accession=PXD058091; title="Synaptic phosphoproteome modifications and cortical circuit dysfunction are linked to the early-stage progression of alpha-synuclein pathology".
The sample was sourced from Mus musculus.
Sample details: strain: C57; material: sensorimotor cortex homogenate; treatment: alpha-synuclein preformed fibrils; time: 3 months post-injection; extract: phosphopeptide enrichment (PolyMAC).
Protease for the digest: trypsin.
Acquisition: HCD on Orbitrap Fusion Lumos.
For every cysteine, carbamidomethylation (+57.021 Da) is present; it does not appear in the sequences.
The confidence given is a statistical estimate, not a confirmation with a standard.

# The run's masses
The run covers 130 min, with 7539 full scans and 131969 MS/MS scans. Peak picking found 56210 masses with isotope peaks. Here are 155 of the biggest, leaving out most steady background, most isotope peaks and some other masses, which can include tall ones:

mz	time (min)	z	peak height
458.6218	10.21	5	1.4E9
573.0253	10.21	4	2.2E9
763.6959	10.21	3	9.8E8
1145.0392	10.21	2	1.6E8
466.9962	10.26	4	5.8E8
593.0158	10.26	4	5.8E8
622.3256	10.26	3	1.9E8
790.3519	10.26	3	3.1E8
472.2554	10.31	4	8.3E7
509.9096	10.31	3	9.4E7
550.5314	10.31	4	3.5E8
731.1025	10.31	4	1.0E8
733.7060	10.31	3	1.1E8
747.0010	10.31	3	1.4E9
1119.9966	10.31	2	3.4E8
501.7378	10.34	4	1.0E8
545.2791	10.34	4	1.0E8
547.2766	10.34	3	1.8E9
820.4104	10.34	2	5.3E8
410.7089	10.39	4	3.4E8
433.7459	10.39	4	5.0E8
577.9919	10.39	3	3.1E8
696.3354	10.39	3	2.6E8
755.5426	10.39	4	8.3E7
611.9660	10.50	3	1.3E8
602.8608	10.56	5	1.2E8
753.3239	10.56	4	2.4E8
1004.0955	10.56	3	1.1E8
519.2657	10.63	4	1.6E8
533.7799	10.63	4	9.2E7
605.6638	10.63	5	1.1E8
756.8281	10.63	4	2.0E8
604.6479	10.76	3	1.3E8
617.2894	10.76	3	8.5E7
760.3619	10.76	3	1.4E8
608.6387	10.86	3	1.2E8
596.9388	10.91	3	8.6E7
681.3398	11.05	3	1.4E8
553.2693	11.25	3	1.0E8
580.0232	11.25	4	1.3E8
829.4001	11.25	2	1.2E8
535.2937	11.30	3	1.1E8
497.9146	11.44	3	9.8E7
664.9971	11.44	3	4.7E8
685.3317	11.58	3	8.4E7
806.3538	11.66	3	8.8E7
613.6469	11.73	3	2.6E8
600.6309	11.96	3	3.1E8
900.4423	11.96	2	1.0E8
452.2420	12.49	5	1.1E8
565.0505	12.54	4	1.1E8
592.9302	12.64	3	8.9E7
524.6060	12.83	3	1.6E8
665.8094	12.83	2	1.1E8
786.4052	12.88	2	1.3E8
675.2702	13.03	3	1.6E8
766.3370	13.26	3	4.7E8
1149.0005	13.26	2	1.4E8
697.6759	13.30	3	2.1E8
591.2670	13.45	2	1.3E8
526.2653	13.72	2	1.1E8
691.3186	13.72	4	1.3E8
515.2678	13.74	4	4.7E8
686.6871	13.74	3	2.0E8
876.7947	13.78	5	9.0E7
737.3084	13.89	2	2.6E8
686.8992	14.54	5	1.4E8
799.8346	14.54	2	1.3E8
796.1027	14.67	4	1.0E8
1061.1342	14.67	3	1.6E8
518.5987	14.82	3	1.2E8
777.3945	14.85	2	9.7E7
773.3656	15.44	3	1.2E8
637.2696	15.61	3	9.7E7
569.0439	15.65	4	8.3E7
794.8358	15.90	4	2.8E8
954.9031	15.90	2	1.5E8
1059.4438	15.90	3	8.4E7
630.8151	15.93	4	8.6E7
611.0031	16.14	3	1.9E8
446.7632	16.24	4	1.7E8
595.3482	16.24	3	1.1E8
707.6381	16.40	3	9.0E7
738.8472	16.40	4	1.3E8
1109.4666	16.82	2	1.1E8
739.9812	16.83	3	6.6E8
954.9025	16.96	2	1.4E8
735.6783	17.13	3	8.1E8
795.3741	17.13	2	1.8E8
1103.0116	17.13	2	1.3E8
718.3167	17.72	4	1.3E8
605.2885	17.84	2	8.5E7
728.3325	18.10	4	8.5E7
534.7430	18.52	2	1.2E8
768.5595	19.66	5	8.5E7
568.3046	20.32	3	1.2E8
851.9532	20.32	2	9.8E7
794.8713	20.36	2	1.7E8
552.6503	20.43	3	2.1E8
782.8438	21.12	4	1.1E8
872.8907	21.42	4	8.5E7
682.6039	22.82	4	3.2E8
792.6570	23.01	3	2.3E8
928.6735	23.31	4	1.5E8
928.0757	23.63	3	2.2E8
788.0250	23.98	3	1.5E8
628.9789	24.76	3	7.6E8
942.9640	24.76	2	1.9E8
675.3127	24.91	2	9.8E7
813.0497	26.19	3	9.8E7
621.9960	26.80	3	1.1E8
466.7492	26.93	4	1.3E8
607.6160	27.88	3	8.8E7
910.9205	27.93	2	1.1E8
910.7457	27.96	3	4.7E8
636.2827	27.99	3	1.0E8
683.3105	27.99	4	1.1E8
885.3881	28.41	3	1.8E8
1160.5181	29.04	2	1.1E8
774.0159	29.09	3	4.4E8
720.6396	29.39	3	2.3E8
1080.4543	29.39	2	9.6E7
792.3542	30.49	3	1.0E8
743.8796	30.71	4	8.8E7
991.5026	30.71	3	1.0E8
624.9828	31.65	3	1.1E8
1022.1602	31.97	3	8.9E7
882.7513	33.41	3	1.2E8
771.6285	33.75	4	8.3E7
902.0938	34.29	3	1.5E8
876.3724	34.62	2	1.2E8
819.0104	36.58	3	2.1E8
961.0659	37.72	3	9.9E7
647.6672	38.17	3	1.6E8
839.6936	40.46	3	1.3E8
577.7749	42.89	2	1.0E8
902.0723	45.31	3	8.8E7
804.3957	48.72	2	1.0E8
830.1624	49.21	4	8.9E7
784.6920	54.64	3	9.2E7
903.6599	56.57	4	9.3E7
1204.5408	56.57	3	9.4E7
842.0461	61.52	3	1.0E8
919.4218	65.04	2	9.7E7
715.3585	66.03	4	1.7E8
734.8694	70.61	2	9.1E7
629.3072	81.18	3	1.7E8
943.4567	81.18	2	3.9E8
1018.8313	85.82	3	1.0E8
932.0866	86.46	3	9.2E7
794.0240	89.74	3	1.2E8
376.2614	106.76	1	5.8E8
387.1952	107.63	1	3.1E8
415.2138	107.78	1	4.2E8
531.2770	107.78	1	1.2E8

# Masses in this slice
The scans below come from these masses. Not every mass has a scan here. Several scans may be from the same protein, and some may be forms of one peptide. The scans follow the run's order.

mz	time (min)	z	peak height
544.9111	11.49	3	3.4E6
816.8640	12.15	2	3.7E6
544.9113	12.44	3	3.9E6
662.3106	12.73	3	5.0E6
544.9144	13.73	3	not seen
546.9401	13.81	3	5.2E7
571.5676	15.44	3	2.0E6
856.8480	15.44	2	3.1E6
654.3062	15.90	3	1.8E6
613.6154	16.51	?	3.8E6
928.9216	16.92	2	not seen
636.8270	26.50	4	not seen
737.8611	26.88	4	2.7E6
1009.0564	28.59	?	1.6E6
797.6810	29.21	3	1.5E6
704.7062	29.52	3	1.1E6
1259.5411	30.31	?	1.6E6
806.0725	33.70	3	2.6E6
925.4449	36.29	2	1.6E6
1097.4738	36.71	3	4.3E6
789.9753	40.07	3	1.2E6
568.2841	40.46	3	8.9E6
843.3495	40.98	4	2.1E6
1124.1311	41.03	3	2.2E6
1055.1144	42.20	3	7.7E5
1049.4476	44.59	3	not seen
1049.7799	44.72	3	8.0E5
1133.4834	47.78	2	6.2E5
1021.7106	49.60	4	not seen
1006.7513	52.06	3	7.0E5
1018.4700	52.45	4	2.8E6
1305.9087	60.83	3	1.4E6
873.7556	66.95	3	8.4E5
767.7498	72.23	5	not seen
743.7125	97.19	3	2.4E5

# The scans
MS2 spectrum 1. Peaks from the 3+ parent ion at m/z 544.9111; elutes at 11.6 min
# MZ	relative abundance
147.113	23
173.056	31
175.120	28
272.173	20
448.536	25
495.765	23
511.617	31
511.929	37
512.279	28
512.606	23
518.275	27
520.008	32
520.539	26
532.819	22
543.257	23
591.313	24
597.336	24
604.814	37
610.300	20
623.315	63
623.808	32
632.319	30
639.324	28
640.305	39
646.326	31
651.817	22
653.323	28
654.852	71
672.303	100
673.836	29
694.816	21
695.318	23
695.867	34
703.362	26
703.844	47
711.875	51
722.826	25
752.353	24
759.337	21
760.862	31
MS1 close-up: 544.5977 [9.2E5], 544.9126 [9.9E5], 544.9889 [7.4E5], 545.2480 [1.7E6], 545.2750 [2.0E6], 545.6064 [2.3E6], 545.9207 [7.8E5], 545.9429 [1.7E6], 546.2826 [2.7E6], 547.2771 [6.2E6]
Best match: TSTPVRS[+79.9663]PGGSTMM[+15.9949]K
Certainty: 0.40
Next best: TSTPVRSPGGS[+79.9663]TMM[+15.9949]K [0.15]; TSTPVRSPGGST[+79.9663]MM[+15.9949]K [0.05]; none of these [0.40]
Same sequence; the site is what is uncertain.
Source protein: Paralemmin-1 (Palm, Q9Z0P4), if the peptide is right
Interpreted peaks (first sequence): y1 (147.113) | y12^2+ (672.303) | y12^3+ (448.536) | y13^2+ (722.826) | y12-H3PO4^2+ (623.315) | y13-H3PO4^2+ (673.836) | b14-H3PO4^2+ (694.816) | b14-H3PO4^2+ M+1 (695.318)

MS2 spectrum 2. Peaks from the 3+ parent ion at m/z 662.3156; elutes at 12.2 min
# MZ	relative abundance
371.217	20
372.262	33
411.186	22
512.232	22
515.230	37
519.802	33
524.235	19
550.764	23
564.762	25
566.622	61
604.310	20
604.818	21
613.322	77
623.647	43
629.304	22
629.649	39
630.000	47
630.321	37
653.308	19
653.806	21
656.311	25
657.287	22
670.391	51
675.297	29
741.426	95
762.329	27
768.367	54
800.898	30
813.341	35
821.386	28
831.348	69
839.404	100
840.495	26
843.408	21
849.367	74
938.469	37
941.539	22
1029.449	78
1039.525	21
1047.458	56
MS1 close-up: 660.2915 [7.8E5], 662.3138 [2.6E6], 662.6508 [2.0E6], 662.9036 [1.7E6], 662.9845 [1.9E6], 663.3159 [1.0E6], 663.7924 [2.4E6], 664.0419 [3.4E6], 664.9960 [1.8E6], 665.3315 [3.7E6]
Best match: AAMHTYSSPTVATQS[+79.9663]PKK
Certainty: 0.98
Source protein: Probable ATP-dependent RNA helicase DDX20 (Ddx20, Q9JJY4)
Interpreted peaks: y3 (372.262) | y6 (768.367) | y7 (839.404) | y8 (938.469) | y9 (1039.525) | b4 (411.186) | b5 (512.232) | b6 (675.297) | b7 (762.329) | b8 (849.367) | b10 (1047.458) | b10^2+ (524.235) | y6-H3PO4 (670.391) | y7-H3PO4 (741.426) | y7-H2O (821.386) | y7-H3PO4^2+ (371.217) | y8-H3PO4 (840.495) | y9-H3PO4 (941.539) | y10-H3PO4^2+ (519.802) | b6-H2O (657.287) | b8-H2O (831.348) | b10-H2O (1029.449) | b10-H2O^2+ (515.230) | b11-H2O^2+ (564.762) | precursor-H3PO4^3+ (629.649) | precursor-H2O^3+ (656.311)

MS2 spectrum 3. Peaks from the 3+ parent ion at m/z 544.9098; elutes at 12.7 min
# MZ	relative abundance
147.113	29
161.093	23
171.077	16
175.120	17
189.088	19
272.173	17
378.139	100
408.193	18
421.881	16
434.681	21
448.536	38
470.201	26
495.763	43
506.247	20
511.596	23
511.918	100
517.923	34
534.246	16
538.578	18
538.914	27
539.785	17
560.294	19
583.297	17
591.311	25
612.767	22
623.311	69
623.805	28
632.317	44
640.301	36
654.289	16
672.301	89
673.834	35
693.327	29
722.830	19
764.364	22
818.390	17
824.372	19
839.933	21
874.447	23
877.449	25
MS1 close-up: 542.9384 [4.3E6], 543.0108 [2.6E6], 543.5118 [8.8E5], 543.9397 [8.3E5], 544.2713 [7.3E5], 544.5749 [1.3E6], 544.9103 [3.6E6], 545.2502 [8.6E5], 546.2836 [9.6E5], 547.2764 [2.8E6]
Best match: TSTPVRS[+79.9663]PGGSTM[+15.9949]MK
Certainty: 0.45
Next best: TSTPVRS[+79.9663]PGGSTMM[+15.9949]K [0.45]; none of these [0.10]
Same sequence; the site is what is uncertain.
Source protein: Paralemmin-1 (Palm, Q9Z0P4)
Interpreted peaks (first sequence): y1 (147.113) | y8 (824.372) | y12^2+ (672.301) | y12^3+ (448.536) | y13^2+ (722.830) | b2 (189.088) | y12-H3PO4^2+ (623.311) | y12-CH4SO^2+ (640.301) | y13-H3PO4^2+ (673.834) | b2-H2O (171.077) | a2 (161.093) | precursor-H2O^3+ (538.914)

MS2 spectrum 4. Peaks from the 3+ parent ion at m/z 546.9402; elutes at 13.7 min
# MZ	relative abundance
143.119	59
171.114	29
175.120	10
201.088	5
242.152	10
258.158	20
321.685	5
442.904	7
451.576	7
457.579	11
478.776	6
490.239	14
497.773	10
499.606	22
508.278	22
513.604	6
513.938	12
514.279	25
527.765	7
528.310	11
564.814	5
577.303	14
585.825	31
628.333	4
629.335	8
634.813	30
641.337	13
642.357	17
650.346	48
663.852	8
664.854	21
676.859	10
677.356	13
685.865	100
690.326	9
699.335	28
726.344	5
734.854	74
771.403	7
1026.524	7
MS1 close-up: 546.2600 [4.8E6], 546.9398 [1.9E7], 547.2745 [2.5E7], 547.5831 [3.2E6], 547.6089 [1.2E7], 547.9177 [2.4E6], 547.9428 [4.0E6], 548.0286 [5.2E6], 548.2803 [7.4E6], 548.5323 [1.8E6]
Best match: GLAEDVTRTT[+79.9663]PSRR
Certainty: 0.55
Next best: GLAEDVTRT[+79.9663]TPSRR [0.20]; GLAEDVT[+79.9663]RTTPSRR [0.20]; GLAEDVTRTTPS[+79.9663]RR [0.05]
Same sequence; the site is what is uncertain.
Source protein: Paralemmin-1 (Palm, Q9Z0P4)
Interpreted peaks (first sequence): y1 (175.120) | y4^2+ (258.158) | y8^2+ (527.765) | y9^2+ (577.303) | y10^2+ (634.813) | y11^2+ (699.335) | y12^2+ (734.854) | y12^3+ (490.239) | b2 (171.114) | b3 (242.152) | y8-H3PO4^2+ (478.776) | y9-H3PO4^2+ (528.310) | y10-H3PO4^2+ (585.825) | y11-H3PO4^2+ (650.346) | y11-H2O^2+ (690.326) | y12-H3PO4^2+ (685.865) | y12-NH3^2+ (726.344) | b10-H3PO4 (1026.524) | a2 (143.119) | precursor-H3PO4^3+ (514.279) | int AE (201.088)

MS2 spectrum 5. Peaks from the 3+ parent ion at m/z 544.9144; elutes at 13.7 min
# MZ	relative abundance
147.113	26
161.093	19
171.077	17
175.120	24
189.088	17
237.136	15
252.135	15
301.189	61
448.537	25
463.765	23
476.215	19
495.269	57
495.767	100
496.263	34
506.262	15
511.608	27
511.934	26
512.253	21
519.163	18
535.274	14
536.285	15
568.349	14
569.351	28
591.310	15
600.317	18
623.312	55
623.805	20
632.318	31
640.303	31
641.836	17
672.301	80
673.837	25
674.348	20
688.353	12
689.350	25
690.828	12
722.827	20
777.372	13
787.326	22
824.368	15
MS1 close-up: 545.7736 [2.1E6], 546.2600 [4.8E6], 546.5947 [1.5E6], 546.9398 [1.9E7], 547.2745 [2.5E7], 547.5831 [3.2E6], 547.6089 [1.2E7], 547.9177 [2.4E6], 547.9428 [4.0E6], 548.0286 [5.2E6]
Best match: TSTPVRS[+79.9663]PGGSTM[+15.9949]MK
Certainty: 0.45
Next best: TSTPVRS[+79.9663]PGGSTMM[+15.9949]K [0.40]; none of these [0.15]
Same sequence; the site is what is uncertain.
Source protein: Paralemmin-1 (Palm, Q9Z0P4)
Interpreted peaks (first sequence): y1 (147.113) | y8 (824.368) | y12^2+ (672.301) | y12^3+ (448.537) | y13^2+ (722.827) | b2 (189.088) | y12-H3PO4^2+ (623.312) | y12-CH4SO^2+ (640.303) | y13-H3PO4^2+ (673.837) | y13-CH4SO^2+ (690.828) | b2-H2O (171.077) | a2 (161.093) | precursor-H3PO4^3+ (512.253)

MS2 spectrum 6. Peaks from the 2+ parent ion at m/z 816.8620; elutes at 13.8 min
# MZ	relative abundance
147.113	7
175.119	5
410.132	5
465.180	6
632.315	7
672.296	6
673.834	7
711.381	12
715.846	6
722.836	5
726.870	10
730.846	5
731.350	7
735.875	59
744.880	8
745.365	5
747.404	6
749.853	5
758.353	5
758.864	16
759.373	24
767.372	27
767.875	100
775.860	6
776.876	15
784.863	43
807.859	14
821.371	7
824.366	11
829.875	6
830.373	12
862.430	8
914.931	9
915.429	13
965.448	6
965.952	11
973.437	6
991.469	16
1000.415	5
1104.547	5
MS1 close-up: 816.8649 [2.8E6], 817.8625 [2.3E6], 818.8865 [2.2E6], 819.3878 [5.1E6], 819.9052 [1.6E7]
Best match: TSTPVRS[+79.9663]PGGSTM[+15.9949]MK
Certainty: 0.35
Next best: TSTPVRS[+79.9663]PGGSTMM[+15.9949]K [0.35]; TST[+79.9663]PVRSPGGSTMM[+15.9949]K [0.10]; none of these [0.20]
Same sequence; the site is what is uncertain.
Source protein: Paralemmin-1 (Palm, Q9Z0P4)
Interpreted peaks (first sequence): y1 (147.113) | y8 (824.366) | y12^2+ (672.296) | y13-H3PO4^2+ (673.834) | b7-H3PO4 (711.381) | precursor-H3PO4^2+ (767.875) | precursor-CH4SO^2+ (784.863) | precursor-H2O^2+ (807.859)

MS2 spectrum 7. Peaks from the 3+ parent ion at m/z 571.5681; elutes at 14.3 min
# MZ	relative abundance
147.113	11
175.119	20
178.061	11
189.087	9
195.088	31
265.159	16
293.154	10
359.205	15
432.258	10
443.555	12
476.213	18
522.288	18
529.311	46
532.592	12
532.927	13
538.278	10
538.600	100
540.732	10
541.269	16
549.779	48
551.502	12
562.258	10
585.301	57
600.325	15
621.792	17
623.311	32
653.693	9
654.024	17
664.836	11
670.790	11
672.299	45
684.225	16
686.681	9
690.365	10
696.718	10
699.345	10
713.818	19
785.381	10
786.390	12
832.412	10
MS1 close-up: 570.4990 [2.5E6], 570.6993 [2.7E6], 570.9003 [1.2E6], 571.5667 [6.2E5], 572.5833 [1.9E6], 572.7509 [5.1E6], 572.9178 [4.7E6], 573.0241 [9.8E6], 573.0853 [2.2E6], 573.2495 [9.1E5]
Best match: TST[+79.9663]PVRS[+79.9663]PGGSTM[+15.9949]MK
Certainty: 0.20
Next best: TST[+79.9663]PVRS[+79.9663]PGGSTMM[+15.9949]K [0.20]; TST[+79.9663]PVRSPGGS[+79.9663]TM[+15.9949]MK [0.10]; none of these [0.50]
Same sequence; the site is what is uncertain.
Source protein: Paralemmin-1 (Palm, Q9Z0P4), if the peptide is right
Interpreted peaks (first sequence): y1 (147.113) | y12^2+ (672.299) | b2 (189.087) | y12-H3PO4^2+ (623.311) | y13-H3PO4^2+ (713.818)

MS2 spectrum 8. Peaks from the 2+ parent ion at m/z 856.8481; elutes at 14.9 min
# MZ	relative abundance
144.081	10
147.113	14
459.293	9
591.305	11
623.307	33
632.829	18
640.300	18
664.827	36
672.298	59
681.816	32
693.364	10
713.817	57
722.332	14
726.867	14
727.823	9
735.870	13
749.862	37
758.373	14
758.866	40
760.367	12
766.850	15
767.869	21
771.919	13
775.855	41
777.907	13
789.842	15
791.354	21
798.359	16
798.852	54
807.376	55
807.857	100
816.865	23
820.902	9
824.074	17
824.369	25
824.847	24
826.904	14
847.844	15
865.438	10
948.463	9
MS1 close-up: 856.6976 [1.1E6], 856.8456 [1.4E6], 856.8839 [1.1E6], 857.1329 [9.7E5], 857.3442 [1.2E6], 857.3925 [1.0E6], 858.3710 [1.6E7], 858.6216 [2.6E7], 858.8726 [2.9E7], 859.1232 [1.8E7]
Best match: TST[+79.9663]PVRS[+79.9663]PGGSTMM[+15.9949]K
Certainty: 0.70
Next best: T[+79.9663]STPVRS[+79.9663]PGGSTM[+15.9949]MK [0.05]; T[+79.9663]STPVRS[+79.9663]PGGSTMM[+15.9949]K [0.05]; none of these [0.20]
Same sequence; the site is what is uncertain.
Source protein: Paralemmin-1 (Palm, Q9Z0P4)
Interpreted peaks (first sequence): y1 (147.113) | y8 (824.369) | y12^2+ (672.298) | b6 (722.332) | y8-CH4SO (760.367) | y12-H3PO4^2+ (623.307) | y12-CH4SO^2+ (640.300) | y13-H3PO4^2+ (713.817) | b7-H3PO4 (791.354) | precursor-H3PO4^2+ (807.857) | precursor-CH4SO^2+ (824.847) | precursor-H2O^2+ (847.844)

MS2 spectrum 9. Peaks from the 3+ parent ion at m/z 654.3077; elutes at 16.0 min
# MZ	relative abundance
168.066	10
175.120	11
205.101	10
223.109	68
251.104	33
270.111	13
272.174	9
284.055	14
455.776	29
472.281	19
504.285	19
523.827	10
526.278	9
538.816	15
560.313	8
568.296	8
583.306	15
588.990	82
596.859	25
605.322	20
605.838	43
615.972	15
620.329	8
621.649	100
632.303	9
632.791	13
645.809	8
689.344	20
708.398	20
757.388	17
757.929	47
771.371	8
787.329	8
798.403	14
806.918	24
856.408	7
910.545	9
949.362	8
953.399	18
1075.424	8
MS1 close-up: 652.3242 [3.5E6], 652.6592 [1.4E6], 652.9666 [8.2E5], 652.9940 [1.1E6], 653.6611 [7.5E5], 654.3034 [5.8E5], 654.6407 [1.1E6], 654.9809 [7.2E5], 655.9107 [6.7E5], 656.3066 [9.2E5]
Best match: SYVNRS[+79.9663]PS[+79.9663]PNVKPVEK
Certainty: 0.90
Source protein: BCLAF1 and THRAP3 family member 3 (Bclaf3, A2AG58)
Interpreted peaks: y4 (472.281) | y8 (910.545) | y8^2+ (455.776) | b2 (251.104) | y10-H3PO4^2+ (538.816) | y13-H3PO4^2+ (757.388) | y14-H3PO4^2+ (806.918) | b6-H3PO4 (689.344) | b8-H3PO4 (953.399) | a2 (223.109) | precursor-H3PO4^3+ (621.649)

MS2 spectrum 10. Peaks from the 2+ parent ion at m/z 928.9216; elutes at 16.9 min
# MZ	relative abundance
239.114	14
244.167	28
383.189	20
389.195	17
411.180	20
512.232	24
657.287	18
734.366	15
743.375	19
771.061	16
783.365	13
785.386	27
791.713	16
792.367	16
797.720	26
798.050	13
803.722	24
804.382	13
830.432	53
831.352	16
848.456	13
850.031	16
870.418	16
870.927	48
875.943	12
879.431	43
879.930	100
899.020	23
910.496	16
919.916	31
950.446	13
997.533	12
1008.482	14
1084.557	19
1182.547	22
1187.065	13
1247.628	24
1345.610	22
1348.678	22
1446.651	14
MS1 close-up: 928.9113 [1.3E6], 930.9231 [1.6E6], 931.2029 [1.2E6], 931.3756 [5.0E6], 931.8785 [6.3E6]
Compared with scan 2, the neutral mass is about 128.10 Da lighter. Shared peaks include that scan's b4 and b5. Moved by the same mass: that scan's y3 to 244.167 (y2 here).
Best match: AAMHTYSSPTVATQS[+79.9663]PK
Certainty: 0.80
Next best: AAMHTYSSPTVAT[+79.9663]QSPK [0.15]
Same sequence; the site is what is uncertain.
Source protein: Probable ATP-dependent RNA helicase DDX20 (Ddx20, Q9JJY4)
Interpreted peaks (first sequence): y2 (244.167) | y9 (1008.482) | y11 (1182.547) | y12 (1345.610) | y14^2+ (792.367) | b4 (411.180) | b5 (512.232) | y9-H3PO4 (910.496) | y10-H3PO4 (997.533) | y12-H3PO4 (1247.628) | y13-H3PO4 (1348.678) | y14-H3PO4^2+ (743.375) | y14-H2O^2+ (783.365) | b6-H2O (657.287) | b8-H2O (831.352) | a4 (383.189) | precursor-H3PO4^2+ (879.930) | precursor-H2O^2+ (919.916) | int HT (239.114)

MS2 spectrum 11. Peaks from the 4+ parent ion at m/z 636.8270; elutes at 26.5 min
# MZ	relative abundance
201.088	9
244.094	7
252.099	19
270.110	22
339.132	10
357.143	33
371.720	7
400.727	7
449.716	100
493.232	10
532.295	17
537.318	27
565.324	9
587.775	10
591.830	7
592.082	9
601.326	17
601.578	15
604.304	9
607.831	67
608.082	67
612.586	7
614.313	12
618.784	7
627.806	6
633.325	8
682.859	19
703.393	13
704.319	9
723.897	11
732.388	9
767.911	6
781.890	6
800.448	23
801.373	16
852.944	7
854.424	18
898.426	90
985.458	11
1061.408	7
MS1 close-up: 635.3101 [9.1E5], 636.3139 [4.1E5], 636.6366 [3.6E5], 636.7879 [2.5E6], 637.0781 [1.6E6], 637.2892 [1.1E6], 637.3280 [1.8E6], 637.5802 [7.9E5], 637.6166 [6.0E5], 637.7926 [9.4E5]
Best match: M[+15.9949]ERPGPGIKPGEVVATS[+79.9663]PLPCKK
Certainty: 0.80
Next best: M[+15.9949]ERPGPGIKPGEVVAT[+79.9663]SPLPCKK [0.10]
Same sequence; the site is what is uncertain.
Source protein: Inositol-3-phosphate synthase 1 (Isyna1, Q9JHU9)
Interpreted peaks (first sequence): y4 (532.295) | y6^2+ (371.720) | y14^2+ (781.890) | b8 (854.424) | b12^2+ (633.325) | b13^2+ (682.859) | b14^2+ (732.388) | b15^2+ (767.911) | b17-H3PO4^2+ (852.944)

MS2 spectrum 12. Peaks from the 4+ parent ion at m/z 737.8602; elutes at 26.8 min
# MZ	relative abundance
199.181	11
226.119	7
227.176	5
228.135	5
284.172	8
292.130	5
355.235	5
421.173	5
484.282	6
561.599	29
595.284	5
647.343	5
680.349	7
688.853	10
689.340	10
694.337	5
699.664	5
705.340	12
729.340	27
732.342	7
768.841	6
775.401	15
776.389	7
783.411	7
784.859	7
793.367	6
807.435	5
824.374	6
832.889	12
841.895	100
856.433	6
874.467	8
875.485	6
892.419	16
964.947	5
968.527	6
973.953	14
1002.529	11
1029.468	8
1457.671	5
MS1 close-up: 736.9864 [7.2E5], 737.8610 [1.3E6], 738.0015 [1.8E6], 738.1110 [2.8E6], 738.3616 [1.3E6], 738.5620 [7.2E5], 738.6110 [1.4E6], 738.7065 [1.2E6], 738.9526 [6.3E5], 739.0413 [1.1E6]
Best match: ILQEYQVQYTPQGDSDDGKGNQTVHK
Certainty: 0.99
Source protein: Glutaminase kidney isoform, mitochondrial (Gls, D3Z7P3)
Interpreted peaks: y2 (284.172) | y7 (783.411) | y9 (968.527) | y14 (1457.671) | y14^2+ (729.340) | y15^2+ (793.367) | y16^2+ (841.895) | y16^3+ (561.599) | y17^2+ (892.419) | y17^3+ (595.284) | y18^2+ (973.953) | b2 (227.176) | b3 (355.235) | b4 (484.282) | b5 (647.343) | b6 (775.401) | b7 (874.467) | b8 (1002.529) | y15-NH3^2+ (784.859) | y16-H2O^2+ (832.889) | y18-H2O^2+ (964.947) | y19-NH3^2+ (1029.468) | a2 (199.181) | int PQ (226.119) | int QV (228.135) | int YQ (292.130) | int QEY (421.173)

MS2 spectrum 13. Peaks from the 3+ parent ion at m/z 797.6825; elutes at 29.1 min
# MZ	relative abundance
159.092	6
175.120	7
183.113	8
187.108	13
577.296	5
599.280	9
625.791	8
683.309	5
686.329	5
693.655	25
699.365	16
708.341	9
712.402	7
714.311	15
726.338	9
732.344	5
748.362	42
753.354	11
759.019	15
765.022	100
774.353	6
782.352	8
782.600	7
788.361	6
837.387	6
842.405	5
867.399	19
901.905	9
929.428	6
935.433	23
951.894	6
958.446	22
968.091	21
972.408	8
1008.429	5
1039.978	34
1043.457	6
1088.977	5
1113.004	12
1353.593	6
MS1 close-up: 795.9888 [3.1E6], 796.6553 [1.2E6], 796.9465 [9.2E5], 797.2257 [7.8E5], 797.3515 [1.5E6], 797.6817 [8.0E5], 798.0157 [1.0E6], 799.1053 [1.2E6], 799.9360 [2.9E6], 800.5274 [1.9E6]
Best match: DVYLS[+79.9663]PRDDGYSTKDSYSSR
Certainty: 0.99
Source protein: RNA-binding motif protein, X chromosome (Rbmx, Q9WV02) (or a close relative)
Interpreted peaks: y1 (175.120) | y5 (599.280) | y6 (714.311) | y7 (842.405) | y11^2+ (625.791) | y12^2+ (683.309) | y15^2+ (867.399) | y18^2+ (1088.977) | y16-H3PO4^2+ (901.905) | y17-H3PO4^2+ (958.446) | y18-H3PO4^2+ (1039.978) | b8-H2O (1008.429) | b13-H3PO4^2+ (726.338) | a2 (187.108) | precursor-H3PO4^3+ (765.022)

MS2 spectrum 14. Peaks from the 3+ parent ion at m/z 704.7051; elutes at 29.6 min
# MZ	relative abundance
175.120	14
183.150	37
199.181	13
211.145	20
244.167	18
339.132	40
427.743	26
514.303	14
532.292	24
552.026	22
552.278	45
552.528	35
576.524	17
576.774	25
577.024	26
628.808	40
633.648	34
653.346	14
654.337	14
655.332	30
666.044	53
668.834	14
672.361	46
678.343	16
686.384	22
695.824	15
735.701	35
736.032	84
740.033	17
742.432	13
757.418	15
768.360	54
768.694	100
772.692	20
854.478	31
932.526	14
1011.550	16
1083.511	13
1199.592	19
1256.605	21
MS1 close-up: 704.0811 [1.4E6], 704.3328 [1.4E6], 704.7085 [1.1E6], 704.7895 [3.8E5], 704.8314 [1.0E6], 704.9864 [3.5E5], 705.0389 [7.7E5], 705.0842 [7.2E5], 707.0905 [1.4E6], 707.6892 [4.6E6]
Best match: PGPGIKPGEVVATS[+79.9663]PLPCKK
Certainty: 0.50
Next best: PGPGIKPGEVVAT[+79.9663]SPLPCKK [0.10]; none of these [0.40]
Same sequence; the site is what is uncertain.
Source protein: Inositol-3-phosphate synthase 1 (Isyna1, Q9JHU9), if the peptide is right
Interpreted peaks (first sequence): y4 (532.292) | y6 (742.432) | y18^3+ (653.346) | b10 (932.526)

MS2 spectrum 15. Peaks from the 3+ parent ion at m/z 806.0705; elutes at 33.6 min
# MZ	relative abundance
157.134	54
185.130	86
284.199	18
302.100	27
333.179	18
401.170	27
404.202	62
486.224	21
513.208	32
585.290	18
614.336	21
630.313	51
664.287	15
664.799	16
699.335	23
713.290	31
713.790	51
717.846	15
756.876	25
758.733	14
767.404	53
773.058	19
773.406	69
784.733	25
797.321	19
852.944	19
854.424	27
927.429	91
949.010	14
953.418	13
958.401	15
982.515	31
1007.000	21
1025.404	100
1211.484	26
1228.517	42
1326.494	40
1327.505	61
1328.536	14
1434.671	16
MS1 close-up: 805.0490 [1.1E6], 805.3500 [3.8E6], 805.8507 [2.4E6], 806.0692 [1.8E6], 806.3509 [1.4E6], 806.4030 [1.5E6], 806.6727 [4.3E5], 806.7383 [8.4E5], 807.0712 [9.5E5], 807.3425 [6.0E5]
Best match: M[+15.9949]ERPGPGIKPGEVVATS[+79.9663]PLPCK
Certainty: 0.55
Next best: M[+15.9949]ERPGPGIKPGEVVAT[+79.9663]SPLPCK [0.05]; none of these [0.40]
Same sequence; the site is what is uncertain.
Source protein: Inositol-3-phosphate synthase 1 (Isyna1, Q9JHU9), if the peptide is right
Interpreted peaks (first sequence): y3 (404.202) | y5 (614.336) | y8 (953.418) | y13 (1434.671) | y13^2+ (717.846) | b8 (854.424) | b9 (982.515) | b19^2+ (1007.000) | b4-NH3 (513.208) | b17-H3PO4^2+ (852.944) | precursor-H3PO4^3+ (773.406) | precursor-CH4SO^3+ (784.733)

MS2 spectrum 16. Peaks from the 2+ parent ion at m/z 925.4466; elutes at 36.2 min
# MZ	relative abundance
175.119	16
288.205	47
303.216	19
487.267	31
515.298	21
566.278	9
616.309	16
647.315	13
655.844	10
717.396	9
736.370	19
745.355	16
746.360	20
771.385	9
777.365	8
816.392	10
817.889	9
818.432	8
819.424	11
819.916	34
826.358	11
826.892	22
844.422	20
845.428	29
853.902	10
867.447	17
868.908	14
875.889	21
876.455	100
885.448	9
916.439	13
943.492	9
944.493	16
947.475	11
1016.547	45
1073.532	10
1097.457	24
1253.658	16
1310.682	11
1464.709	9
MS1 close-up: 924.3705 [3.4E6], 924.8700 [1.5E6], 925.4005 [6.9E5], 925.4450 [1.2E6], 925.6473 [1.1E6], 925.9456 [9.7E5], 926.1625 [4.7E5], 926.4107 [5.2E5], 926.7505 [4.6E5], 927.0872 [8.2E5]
Best match: LPSGSGPAS[+79.9663]PTTGSAVDIR
Certainty: 0.99
Source protein: AHNAK nucleoprotein (Ahnak, E9Q616)
Interpreted peaks: y1 (175.119) | y2 (288.205) | y7 (717.396) | y8 (818.432) | y10 (1016.547) | y18^2+ (868.908) | y13-H3PO4 (1253.658) | y14-H3PO4 (1310.682) | y14-H3PO4^2+ (655.844) | y17-H3PO4^2+ (771.385) | y18-H3PO4^2+ (819.916) | b9-H3PO4 (736.370) | b17-H3PO4 (1464.709) | precursor-H3PO4^2+ (876.455) | precursor-H2O^2+ (916.439)

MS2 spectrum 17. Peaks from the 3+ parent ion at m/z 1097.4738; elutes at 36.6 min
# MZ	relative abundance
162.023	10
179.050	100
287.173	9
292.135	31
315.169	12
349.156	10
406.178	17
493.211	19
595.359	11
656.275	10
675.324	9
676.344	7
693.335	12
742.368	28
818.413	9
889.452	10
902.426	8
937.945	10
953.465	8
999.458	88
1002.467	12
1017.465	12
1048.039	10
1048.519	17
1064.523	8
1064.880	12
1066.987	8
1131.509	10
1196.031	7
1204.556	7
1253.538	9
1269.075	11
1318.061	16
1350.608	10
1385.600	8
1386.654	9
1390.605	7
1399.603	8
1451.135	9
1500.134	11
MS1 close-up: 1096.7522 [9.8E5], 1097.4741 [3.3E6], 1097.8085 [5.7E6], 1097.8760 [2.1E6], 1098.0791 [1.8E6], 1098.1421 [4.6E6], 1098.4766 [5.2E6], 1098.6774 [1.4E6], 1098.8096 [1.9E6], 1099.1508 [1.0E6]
Best match: KKS[+79.9663]PATPQAKPDGAAGM[+15.9949]AAEEEEDEYSGGLC
Certainty: 0.90
Next best: KKSPAT[+79.9663]PQAKPDGAAGM[+15.9949]AAEEEEDEYSGGLC [0.05]
Same sequence; the site is what is uncertain.
Source protein: Gamma-soluble NSF attachment protein (Napg, Q9CWZ7)
Interpreted peaks (first sequence): y1 (179.050) | y2 (292.135) | y3 (349.156) | y4 (406.178) | y5 (493.211) | y6 (656.275) | y27^2+ (1385.600) | b6 (693.335) | b13 (1386.654) | b18^2+ (902.426) | b19^2+ (937.945) | b20^2+ (1002.467) | b21^2+ (1066.987) | b22^2+ (1131.509) | b23^2+ (1196.031) | b24^2+ (1253.538) | b25^2+ (1318.061) | b26^2+ (1399.603) | b29^2+ (1500.134) | b6-H3PO4 (595.359) | b6-H2O (675.324) | b20-H3PO4^2+ (953.465) | b24-H3PO4^2+ (1204.556) | b25-H3PO4^2+ (1269.075) | b26-H3PO4^2+ (1350.608) | b26-H2O^2+ (1390.605) | b29-H3PO4^2+ (1451.135) | int SGGL (315.169)

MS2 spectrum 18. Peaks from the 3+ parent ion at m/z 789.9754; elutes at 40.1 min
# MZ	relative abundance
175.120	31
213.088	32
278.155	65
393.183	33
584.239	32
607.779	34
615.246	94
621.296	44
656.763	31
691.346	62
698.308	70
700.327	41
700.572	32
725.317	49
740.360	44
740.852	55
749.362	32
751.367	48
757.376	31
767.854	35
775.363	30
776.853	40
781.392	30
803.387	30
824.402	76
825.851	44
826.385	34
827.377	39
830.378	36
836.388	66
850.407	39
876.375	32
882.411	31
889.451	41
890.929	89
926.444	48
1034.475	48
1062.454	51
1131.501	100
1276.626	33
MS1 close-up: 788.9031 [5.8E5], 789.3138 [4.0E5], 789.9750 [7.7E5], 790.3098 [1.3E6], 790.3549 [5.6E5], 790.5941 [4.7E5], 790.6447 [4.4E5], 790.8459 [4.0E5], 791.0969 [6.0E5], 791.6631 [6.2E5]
Best match: EENQTGPTTT[+79.9663]PS[+79.9663]DTQDLDMK
Certainty: 0.75
Next best: EENQT[+79.9663]GPTTTPS[+79.9663]DTQDLDMK [0.05]; none of these [0.20]
Same sequence; the site is what is uncertain.
Source protein: Paralemmin-1 (Palm, Q9Z0P4), if the peptide is right
Interpreted peaks (first sequence): y2 (278.155) | y3 (393.183) | y5 (621.296) | y6 (749.362) | y7 (850.407) | y10^2+ (615.246) | y10-H3PO4 (1131.501) | y11-H3PO4^2+ (656.763) | b5-H2O (584.239)

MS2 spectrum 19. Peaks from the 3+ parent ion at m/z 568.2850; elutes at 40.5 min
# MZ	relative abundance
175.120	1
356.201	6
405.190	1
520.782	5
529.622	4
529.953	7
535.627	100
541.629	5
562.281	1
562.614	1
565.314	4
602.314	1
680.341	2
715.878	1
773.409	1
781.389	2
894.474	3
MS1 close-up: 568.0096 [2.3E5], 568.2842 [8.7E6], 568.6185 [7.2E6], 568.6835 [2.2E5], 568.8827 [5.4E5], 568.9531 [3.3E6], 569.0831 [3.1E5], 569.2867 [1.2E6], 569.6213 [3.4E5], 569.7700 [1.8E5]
Best match: RLS[+79.9663]RTDLTDYLNR
Certainty: 0.75
Next best: RLSRT[+79.9663]DLTDYLNR [0.25]
Same sequence; the site is what is uncertain.
Source protein: Cytochrome b-c1 complex subunit 1, mitochondrial (Uqcrc1, Q9CZ13)
Interpreted peaks (first sequence): y1 (175.120) | y4 (565.314) | y5 (680.341) | y6 (781.389) | y7 (894.474) | b6^2+ (405.190) | b6-H3PO4^2+ (356.201) | b9-H3PO4^2+ (520.782) | b10-H3PO4^2+ (602.314) | b12-H3PO4^2+ (715.878) | precursor-H3PO4^3+ (535.627) | precursor-H2O^3+ (562.281) | precursor-NH3^3+ (562.614)

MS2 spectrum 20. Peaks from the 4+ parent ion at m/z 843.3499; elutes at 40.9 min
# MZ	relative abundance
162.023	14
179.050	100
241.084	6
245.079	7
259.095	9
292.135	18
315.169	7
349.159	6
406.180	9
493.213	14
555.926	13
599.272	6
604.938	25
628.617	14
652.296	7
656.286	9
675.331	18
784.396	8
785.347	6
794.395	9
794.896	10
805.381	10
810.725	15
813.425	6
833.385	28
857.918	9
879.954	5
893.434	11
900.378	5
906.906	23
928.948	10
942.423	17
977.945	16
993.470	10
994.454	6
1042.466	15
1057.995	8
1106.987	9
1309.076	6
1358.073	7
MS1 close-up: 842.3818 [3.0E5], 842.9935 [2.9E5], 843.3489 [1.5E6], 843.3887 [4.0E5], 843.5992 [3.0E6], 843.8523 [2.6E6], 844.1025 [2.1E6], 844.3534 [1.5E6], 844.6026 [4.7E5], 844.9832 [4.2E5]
Compared with scan 17, this peptide measures about 79.97 Da heavier. Shared peaks include that scan's y1, y2, y3, y4, y5 and y6. Moved by the same mass, divided by the ion's charge: that scan's b18^2+ to 942.423, b19^2+ to 977.945, b20^2+ to 1042.466, b21^2+ to 1106.987, b25^2+ to 1358.073.
Best match: KKS[+79.9663]PAT[+79.9663]PQAKPDGAAGM[+15.9949]AAEEEEDEYSGGLC
Certainty: 0.90
Source protein: Gamma-soluble NSF attachment protein (Napg, Q9CWZ7)
Interpreted peaks: y1 (179.050) | y2 (292.135) | y3 (349.159) | y4 (406.180) | y5 (493.213) | y6 (656.286) | b16^2+ (833.385) | b16^3+ (555.926) | b17^2+ (906.906) | b17^3+ (604.938) | b18^2+ (942.423) | b18^3+ (628.617) | b19^2+ (977.945) | b19^3+ (652.296) | b20^2+ (1042.466) | b21^2+ (1106.987) | b25^2+ (1358.073) | b6-H3PO4 (675.331) | b16-H3PO4^2+ (784.396) | b17-H3PO4^2+ (857.918) | b18-H3PO4^2+ (893.434) | b19-H3PO4^2+ (928.948) | b20-H3PO4^2+ (993.470) | b21-H3PO4^2+ (1057.995) | b25-H3PO4^2+ (1309.076) | int EE-H2O (241.084) | int ED (245.079) | int EE (259.095) | int SGGL (315.169)

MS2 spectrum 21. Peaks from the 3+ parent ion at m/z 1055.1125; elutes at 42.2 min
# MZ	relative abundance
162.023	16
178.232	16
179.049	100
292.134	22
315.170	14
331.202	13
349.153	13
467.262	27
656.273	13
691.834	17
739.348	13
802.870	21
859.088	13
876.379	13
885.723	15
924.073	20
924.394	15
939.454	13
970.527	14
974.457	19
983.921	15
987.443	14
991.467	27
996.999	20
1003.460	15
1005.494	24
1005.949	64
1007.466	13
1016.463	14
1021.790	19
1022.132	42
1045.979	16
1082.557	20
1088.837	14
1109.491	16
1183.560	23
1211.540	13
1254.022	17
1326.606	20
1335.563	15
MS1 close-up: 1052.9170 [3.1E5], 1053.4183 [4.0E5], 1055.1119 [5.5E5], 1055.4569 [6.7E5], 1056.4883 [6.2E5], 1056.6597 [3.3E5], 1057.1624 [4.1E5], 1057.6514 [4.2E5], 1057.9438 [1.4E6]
Best match: KS[+79.9663]PATPQAKPDGAAGM[+15.9949]AAEEEEDEYSGGLC at M+1
Certainty: 0.30
Next best: KSPAT[+79.9663]PQAKPDGAAGM[+15.9949]AAEEEEDEYSGGLC at M+1 [0.25]; none of these [0.45]
Same sequence; the site is what is uncertain.
Source protein: Gamma-soluble NSF attachment protein (Napg, Q9CWZ7), if the peptide is right
Interpreted peaks (first sequence): y1 (179.049) | y2 (292.134) | y3 (349.153) | y6 (656.273) | b16^2+ (802.870) | b24^2+ (1254.022) | b25^2+ (1335.563) | b5-H3PO4 (467.262) | b11-H2O (1183.560) | b14-H2O^2+ (691.834) | int SGGL (315.170)

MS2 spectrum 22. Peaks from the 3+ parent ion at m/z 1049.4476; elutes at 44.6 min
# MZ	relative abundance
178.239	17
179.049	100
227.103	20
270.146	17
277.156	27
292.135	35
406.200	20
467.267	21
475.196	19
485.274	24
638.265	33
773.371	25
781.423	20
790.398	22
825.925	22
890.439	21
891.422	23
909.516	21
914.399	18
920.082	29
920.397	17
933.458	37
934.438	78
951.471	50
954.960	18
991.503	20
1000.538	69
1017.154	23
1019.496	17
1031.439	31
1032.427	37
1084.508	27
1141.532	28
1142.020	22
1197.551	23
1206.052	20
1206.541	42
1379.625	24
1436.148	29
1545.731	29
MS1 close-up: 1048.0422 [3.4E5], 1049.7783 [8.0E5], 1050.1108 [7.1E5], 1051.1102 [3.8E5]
Best match: KSPATPQAKPDGAAGMAAEEEEDEYS[+79.9663]GGLC
Certainty: 0.90
Source protein: Gamma-soluble NSF attachment protein (Napg, Q9CWZ7)
Interpreted peaks: y1 (179.049) | y2 (292.135) | b5 (485.274) | b8 (781.423) | b9 (909.516) | b17^2+ (790.398) | b18^2+ (825.925) | b19^2+ (890.439) | b20^2+ (954.960) | b21^2+ (1019.496) | b23^2+ (1141.532) | b24^2+ (1206.052) | y5-H3PO4 (475.196) | y6-H3PO4 (638.265) | b5-H2O (467.267) | int PAT (270.146)

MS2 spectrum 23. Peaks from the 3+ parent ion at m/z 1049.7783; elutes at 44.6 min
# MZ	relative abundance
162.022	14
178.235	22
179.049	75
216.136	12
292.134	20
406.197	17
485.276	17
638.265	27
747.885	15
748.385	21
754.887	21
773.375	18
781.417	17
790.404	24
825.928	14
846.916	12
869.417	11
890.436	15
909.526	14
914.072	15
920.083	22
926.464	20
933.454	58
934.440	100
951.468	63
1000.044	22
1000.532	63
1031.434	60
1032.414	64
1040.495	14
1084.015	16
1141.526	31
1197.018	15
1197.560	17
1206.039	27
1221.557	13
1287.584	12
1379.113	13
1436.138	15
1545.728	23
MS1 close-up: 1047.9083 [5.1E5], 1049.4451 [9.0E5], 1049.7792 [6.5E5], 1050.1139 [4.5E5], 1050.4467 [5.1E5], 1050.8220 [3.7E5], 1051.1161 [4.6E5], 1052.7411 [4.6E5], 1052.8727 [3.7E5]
Best match: KSPATPQAKPDGAAGMAAEEEEDEYS[+79.9663]GGLC at M+1
Certainty: 0.90
Source protein: Gamma-soluble NSF attachment protein (Napg, Q9CWZ7)
Interpreted peaks: y1 (179.049) | y2 (292.134) | b2 (216.136) | b5 (485.276) | b8 (781.417) | b9 (909.526) | b16^2+ (754.887) | b17^2+ (790.404) | b18^2+ (825.928) | b19^2+ (890.436) | b22^2+ (1084.015) | b23^2+ (1141.526) | b24^2+ (1206.039) | b25^2+ (1287.584) | y6-H3PO4 (638.265) | b24-H2O^2+ (1197.018) | b28-H3PO4^2+ (1379.113)

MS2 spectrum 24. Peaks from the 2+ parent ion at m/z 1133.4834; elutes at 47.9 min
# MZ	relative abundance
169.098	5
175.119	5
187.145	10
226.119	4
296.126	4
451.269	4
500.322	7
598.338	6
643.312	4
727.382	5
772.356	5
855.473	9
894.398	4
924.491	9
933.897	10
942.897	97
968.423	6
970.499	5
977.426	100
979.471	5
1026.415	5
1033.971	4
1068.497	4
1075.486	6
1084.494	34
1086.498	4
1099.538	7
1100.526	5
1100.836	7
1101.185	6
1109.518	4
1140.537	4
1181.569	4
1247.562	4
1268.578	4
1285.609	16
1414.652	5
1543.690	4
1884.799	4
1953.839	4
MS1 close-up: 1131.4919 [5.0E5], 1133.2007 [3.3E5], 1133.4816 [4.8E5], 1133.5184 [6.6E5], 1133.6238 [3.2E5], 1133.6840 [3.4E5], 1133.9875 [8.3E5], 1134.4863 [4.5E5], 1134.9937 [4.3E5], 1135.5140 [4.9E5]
Best match: TLPS[+79.9663]EDEEGEEDKEFYLR
Certainty: 0.99
Source protein: Nesprin-1 (Syne1, A0A1L1STC6)
Interpreted peaks: y1 (175.119) | y3 (451.269) | y4 (598.338) | y5 (727.382) | y6 (855.473) | y7 (970.499) | y8 (1099.538) | y10 (1285.609) | y10^2+ (643.312) | y11 (1414.652) | y12 (1543.690) | y12^2+ (772.356) | y14^2+ (894.398) | y16^2+ (1026.415) | y10-NH3 (1268.578) | y16-H3PO4 (1953.839) | y16-H3PO4^2+ (977.426) | y17-H3PO4^2+ (1033.971) | a2 (187.145) | precursor-H3PO4^2+ (1084.494)

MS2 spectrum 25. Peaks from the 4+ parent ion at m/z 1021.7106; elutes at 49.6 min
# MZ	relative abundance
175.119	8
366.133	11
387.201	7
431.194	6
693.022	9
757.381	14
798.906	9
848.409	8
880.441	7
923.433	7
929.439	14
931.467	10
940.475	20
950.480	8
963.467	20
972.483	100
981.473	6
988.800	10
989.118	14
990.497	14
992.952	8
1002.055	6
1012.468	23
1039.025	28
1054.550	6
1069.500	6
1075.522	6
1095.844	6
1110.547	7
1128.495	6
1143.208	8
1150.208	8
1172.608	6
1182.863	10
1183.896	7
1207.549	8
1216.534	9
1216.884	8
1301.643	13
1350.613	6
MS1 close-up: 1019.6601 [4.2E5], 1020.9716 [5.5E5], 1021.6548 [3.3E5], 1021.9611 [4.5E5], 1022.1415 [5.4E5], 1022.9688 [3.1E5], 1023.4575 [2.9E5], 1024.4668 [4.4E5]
Best match: SDYATYSNSNHAAPSSNAS[+79.9663]PPEGFASHSLQTSDVVIHR at M+2
Certainty: 0.25
Next best: SDYATYSNSNHAAPSS[+79.9663]NASPPEGFASHSLQTSDVVIHR at M+2 [0.05]; SDYATYSNSNHAAPS[+79.9663]SNASPPEGFASHSLQTSDVVIHR at M+2 [0.05]; SDYATYSNSN[+0.9840]HAAPSSNAS[+79.9663]PPEGFASHSLQTSDVVIHR at M+1 [0.05]; none of these [0.60]
Source protein: Membrane-associated guanylate kinase, WW and PDZ domain-containing protein 2 (Magi2, Q9WVQ1), if the peptide is right
Interpreted peaks (first sequence): y1 (175.119) | y9 (1054.550) | y18^2+ (990.497) | y19^2+ (1039.025) | y19^3+ (693.022) | y25^2+ (1350.613) | b3 (366.133) | y25-H3PO4^2+ (1301.643)

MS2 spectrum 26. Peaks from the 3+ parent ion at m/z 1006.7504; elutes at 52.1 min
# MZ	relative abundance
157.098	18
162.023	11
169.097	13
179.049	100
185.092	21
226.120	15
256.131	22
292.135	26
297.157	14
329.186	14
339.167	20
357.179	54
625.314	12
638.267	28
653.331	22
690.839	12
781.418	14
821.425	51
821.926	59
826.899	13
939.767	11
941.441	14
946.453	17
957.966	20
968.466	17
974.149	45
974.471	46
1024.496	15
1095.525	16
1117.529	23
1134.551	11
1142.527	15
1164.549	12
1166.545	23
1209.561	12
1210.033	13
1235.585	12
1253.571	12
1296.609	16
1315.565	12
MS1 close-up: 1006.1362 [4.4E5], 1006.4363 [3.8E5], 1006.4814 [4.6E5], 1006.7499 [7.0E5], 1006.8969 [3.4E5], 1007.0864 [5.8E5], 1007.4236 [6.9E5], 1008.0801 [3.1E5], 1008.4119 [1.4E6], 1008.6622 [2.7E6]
Against scan 22, this peptide measures about 128.09 Da lighter. Recurring here: scan 22's y1 and y2. Shifted by that mass: that scan's b5 to 357.179 (b4 here), b8 to 653.331 (b7 here), b9 to 781.418 (b8 here).
Best match: SPATPQAKPDGAAGMAAEEEEDEYS[+79.9663]GGLC
Certainty: 0.85
Next best: none of these [0.15]
Source protein: Gamma-soluble NSF attachment protein (Napg, Q9CWZ7)
Interpreted peaks: y1 (179.049) | y2 (292.135) | b2 (185.092) | b3 (256.131) | b4 (357.179) | b7 (653.331) | b8 (781.418) | b14^2+ (625.314) | b15^2+ (690.839) | y6-H3PO4 (638.267) | b4-H2O (339.167) | a2 (157.098) | a4 (329.186) | int PQA (297.157)

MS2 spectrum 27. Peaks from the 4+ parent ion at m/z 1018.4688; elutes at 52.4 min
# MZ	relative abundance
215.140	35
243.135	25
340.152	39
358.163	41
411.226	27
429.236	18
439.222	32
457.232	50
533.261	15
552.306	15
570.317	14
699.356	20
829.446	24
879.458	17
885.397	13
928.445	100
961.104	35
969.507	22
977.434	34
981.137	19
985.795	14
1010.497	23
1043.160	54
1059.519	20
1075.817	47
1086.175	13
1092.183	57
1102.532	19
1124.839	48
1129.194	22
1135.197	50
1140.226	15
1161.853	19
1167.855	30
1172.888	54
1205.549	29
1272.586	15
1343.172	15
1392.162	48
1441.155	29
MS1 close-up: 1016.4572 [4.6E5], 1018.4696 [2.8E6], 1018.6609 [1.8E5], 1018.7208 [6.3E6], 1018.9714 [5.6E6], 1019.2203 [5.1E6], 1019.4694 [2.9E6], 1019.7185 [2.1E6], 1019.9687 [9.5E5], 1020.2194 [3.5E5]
Best match: EIDVLEFGESAPAASKEN[+0.9840]SAAPSPGRPQS[+79.9663]AS[+79.9663]PAKEEQK
Certainty: 0.85
Next best: none of these [0.15]
Source protein: Paralemmin-1 (Palm, Q9Z0P4)
Interpreted peaks: y4 (533.261) | y7 (829.446) | y15^2+ (885.397) | y17^2+ (977.434) | y27^2+ (1441.155) | y27^3+ (961.104) | y31^3+ (1075.817) | y32^3+ (1124.839) | y33^3+ (1167.855) | y34^3+ (1205.549) | b2 (243.135) | b3 (358.163) | b4 (457.232) | b5 (570.317) | b6 (699.356) | y9-H3PO4 (969.507) | y17-H3PO4^2+ (928.445) | y27-H3PO4^2+ (1392.162) | b3-H2O (340.152) | b4-H2O (439.222) | b5-H2O (552.306) | a2 (215.140) | a4 (429.236)

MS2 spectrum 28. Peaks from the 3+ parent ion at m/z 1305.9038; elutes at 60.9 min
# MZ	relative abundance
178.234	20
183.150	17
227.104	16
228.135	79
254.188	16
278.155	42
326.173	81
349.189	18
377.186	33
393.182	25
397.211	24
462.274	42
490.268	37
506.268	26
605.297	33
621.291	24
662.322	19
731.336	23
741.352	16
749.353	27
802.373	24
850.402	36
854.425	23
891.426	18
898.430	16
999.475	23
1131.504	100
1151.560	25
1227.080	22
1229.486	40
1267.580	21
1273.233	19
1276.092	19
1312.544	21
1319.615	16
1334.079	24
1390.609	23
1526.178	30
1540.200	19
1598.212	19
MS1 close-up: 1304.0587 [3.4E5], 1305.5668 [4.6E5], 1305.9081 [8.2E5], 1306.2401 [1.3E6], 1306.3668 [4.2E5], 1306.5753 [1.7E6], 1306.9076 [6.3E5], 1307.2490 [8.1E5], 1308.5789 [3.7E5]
Best match: EPAPLN[+0.9840]GS[+79.9663]AAELPATKEENQTGPTTTPS[+79.9663]DTQDLDMK
Certainty: 0.50
Next best: EPAPLNGSAAELPATKEENQT[+79.9663]GPTTTPS[+79.9663]DTQDLDMK at M+1 [0.10]; EPAPLNGSAAELPATKEENQTGPT[+79.9663]TTPS[+79.9663]DTQDLDMK at M+1 [0.10]; EPAPLNGSAAELPATKEENQTGPTTT[+79.9663]PS[+79.9663]DTQDLDMK at M+1 [0.10]; none of these [0.20]
Source protein: Paralemmin-1 (Palm, Q9Z0P4), if the peptide is right
Interpreted peaks (first sequence): y2 (278.155) | y3 (393.182) | y4 (506.268) | y5 (621.291) | y6 (749.353) | y7 (850.402) | y10 (1229.486) | b2 (227.104) | y6-H2O (731.336) | y10-H3PO4 (1131.504) | y24-H2O^2+ (1334.079) | y28-H2O^2+ (1526.178) | y30-H3PO4^2+ (1598.212) | b4-H2O (377.186) | b5-H2O (490.268) | b6-H2O (605.297) | b7-H2O (662.322) | b10-H3PO4 (891.426) | precursor-H3PO4^3+ (1273.233) | int PLN[+0.9840] (326.173) | int APLN[+0.9840] (397.211)

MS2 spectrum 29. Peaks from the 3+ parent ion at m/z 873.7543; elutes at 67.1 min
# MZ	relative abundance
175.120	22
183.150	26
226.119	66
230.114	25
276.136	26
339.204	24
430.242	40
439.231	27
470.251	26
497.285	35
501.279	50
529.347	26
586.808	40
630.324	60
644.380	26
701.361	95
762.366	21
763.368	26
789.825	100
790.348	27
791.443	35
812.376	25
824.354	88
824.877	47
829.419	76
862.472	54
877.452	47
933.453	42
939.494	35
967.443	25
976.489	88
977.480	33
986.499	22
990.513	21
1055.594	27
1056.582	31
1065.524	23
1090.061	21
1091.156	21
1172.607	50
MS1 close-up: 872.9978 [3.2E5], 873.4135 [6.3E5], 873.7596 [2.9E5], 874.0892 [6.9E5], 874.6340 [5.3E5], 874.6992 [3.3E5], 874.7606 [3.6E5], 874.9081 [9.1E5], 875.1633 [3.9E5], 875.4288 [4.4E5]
Best match: S[+79.9663]NSAPLIHGLSDSSPVFQAEAPSAR at M+1
Certainty: 0.30
Next best: SNSAPLIHGLSDSS[+79.9663]PVFQAEAPSAR at M+1 [0.30]; SNSAPLIHGLS[+79.9663]DSSPVFQAEAPSAR at M+1 [0.15]; SNS[+79.9663]APLIHGLSDSSPVFQAEAPSAR at M+1 [0.05]; none of these [0.20]
Same sequence; the site is what is uncertain.
Source protein: P2R1A-PPP2R2A-interacting phosphatase regulator 1 (Pabir1, Q9DB52)
Interpreted peaks (first sequence): y1 (175.120) | y4 (430.242) | y5 (501.279) | y6 (630.324) | y7 (701.361) | y8 (829.419) | y9 (976.489) | y11 (1172.607) | y11^2+ (586.808) | y21^2+ (1090.061)

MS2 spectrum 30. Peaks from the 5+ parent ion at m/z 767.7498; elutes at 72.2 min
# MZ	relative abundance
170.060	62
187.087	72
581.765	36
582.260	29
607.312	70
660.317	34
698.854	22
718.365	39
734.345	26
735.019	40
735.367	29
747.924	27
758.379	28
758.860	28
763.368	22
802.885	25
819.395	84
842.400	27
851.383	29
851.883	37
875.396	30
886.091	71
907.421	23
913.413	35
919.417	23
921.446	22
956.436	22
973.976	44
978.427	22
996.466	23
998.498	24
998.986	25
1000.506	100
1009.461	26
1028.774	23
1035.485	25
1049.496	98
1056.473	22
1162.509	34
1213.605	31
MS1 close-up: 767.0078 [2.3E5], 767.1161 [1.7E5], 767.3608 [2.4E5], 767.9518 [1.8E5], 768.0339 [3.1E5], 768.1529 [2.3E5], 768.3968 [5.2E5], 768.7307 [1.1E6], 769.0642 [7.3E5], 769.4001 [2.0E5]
Best match: unassigned

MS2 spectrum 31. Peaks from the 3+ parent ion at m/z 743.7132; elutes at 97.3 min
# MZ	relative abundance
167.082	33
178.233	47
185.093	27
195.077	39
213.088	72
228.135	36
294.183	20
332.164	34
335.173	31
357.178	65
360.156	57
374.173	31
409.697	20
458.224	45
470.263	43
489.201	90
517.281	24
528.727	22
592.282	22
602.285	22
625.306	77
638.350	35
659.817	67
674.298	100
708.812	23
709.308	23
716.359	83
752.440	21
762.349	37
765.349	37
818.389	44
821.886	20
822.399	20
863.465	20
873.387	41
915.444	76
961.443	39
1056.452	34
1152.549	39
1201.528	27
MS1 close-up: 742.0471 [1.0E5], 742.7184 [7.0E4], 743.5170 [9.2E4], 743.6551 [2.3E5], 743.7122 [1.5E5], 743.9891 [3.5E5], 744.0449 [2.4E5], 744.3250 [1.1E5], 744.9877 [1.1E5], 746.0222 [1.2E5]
Best match: INEILSVLEQEAQSS[+79.9663]TLFK
Certainty: 0.45
Next best: INEILSVLEQEAQSST[+79.9663]LFK [0.25]; INEILSVLEQEAQS[+79.9663]STLFK [0.15]
Same sequence; the site is what is uncertain.
Source protein: Nesprin-1 (Syne1, A0A1L1STC6)
Interpreted peaks (first sequence): y2 (294.183) | y6 (762.349) | y8 (961.443) | y11^2+ (674.298) | b2 (228.135) | b3 (357.178) | b4 (470.263) | y7-NH3 (873.387) | y8-H3PO4 (863.465) | y10-NH3 (1201.528) | y11-H3PO4^2+ (625.306)

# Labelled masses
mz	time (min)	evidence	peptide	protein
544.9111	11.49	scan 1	TSTPVRS[+79.9663]PGGSTMM[+15.9949]K (only a guess)	Palm, if the peptide is right
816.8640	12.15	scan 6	TSTPVRS[+79.9663]PGGSTM[+15.9949]MK (site uncertain)	Palm
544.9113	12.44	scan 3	TSTPVRS[+79.9663]PGGSTM[+15.9949]MK (site uncertain)	Palm
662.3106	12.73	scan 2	AAMHTYSSPTVATQS[+79.9663]PKK	Ddx20
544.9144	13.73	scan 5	TSTPVRS[+79.9663]PGGSTM[+15.9949]MK (site uncertain)	Palm
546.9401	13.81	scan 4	GLAEDVTRTT[+79.9663]PSRR (site uncertain)	Palm
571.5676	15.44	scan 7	TST[+79.9663]PVRS[+79.9663]PGGSTM[+15.9949]MK (only a guess)	Palm, if the peptide is right
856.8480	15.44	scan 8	TST[+79.9663]PVRS[+79.9663]PGGSTMM[+15.9949]K (site uncertain)	Palm
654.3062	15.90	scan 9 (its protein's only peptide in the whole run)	SYVNRS[+79.9663]PS[+79.9663]PNVKPVEK	Bclaf3 (rests on one peptide)
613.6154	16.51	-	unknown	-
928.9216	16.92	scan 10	AAMHTYSSPTVATQS[+79.9663]PK (site uncertain)	Ddx20
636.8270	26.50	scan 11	M[+15.9949]ERPGPGIKPGEVVATS[+79.9663]PLPCKK (site uncertain)	Isyna1
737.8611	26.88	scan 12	ILQEYQVQYTPQGDSDDGKGNQTVHK	Gls
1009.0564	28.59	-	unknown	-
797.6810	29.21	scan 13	DVYLS[+79.9663]PRDDGYSTKDSYSSR	Rbmx (or a close relative)
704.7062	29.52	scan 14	PGPGIKPGEVVATS[+79.9663]PLPCKK (only a guess)	Isyna1, if the peptide is right
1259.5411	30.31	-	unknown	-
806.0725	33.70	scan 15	M[+15.9949]ERPGPGIKPGEVVATS[+79.9663]PLPCK (uncertain)	Isyna1, if the peptide is right
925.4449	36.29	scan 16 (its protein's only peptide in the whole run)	LPSGSGPAS[+79.9663]PTTGSAVDIR	Ahnak (rests on one peptide)
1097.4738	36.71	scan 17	KKS[+79.9663]PATPQAKPDGAAGM[+15.9949]AAEEEEDEYSGGLC (site uncertain)	Napg
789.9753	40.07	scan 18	EENQTGPTTT[+79.9663]PS[+79.9663]DTQDLDMK (uncertain)	Palm, if the peptide is right
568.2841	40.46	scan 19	RLS[+79.9663]RTDLTDYLNR (site uncertain)	Uqcrc1
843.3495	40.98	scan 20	KKS[+79.9663]PAT[+79.9663]PQAKPDGAAGM[+15.9949]AAEEEEDEYSGGLC	Napg
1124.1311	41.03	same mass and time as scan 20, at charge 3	KKS[+79.9663]PAT[+79.9663]PQAKPDGAAGM[+15.9949]AAEEEEDEYSGGLC	Napg
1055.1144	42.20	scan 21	KS[+79.9663]PATPQAKPDGAAGM[+15.9949]AAEEEEDEYSGGLC at M+1 (only a guess)	Napg, if the peptide is right
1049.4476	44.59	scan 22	KSPATPQAKPDGAAGMAAEEEEDEYS[+79.9663]GGLC	Napg
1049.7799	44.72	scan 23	KSPATPQAKPDGAAGMAAEEEEDEYS[+79.9663]GGLC at M+1	Napg
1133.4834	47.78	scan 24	TLPS[+79.9663]EDEEGEEDKEFYLR	Syne1
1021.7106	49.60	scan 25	SDYATYSNSNHAAPSSNAS[+79.9663]PPEGFASHSLQTSDVVIHR at M+2 (only a guess)	Magi2, if the peptide is right
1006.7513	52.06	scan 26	SPATPQAKPDGAAGMAAEEEEDEYS[+79.9663]GGLC	Napg
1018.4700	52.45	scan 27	EIDVLEFGESAPAASKEN[+0.9840]SAAPSPGRPQS[+79.9663]AS[+79.9663]PAKEEQK	Palm
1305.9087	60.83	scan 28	EPAPLN[+0.9840]GS[+79.9663]AAELPATKEENQTGPTTTPS[+79.9663]DTQDLDMK (only a guess)	Palm, if the peptide is right
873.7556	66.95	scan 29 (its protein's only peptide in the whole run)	S[+79.9663]NSAPLIHGLSDSSPVFQAEAPSAR at M+1 (site uncertain)	Pabir1 (rests on one peptide)
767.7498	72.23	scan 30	unknown	-
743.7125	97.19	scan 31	INEILSVLEQEAQSS[+79.9663]TLFK (site uncertain)	Syne1

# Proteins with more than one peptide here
- Scans 2 and 10: 2 peptides of Probable ATP-dependent RNA helicase DDX20 (Ddx20, Q9JJY4). These scans cover residues 458-475 of its 825 residues.
- Scans 3, 4, 5, 6, 8 and 27: 3 peptides of Paralemmin-1 (Palm, Q9Z0P4). These scans cover residues 94-131, 151-165 and 257-270 of its 383 residues. Scans 1, 7, 18 and 28 may belong here too.
- Scans 17, 20, 22, 23 and 26: 3 peptides of Gamma-soluble NSF attachment protein (Napg, Q9CWZ7). These scans cover residues 282-312 of its 312 residues. Scan 21 may belong here too.
- Scans 24 and 31: 2 peptides of Nesprin-1 (Syne1, A0A1L1STC6). These scans cover residues 824-842 and 8282-8299 of its 8799 residues.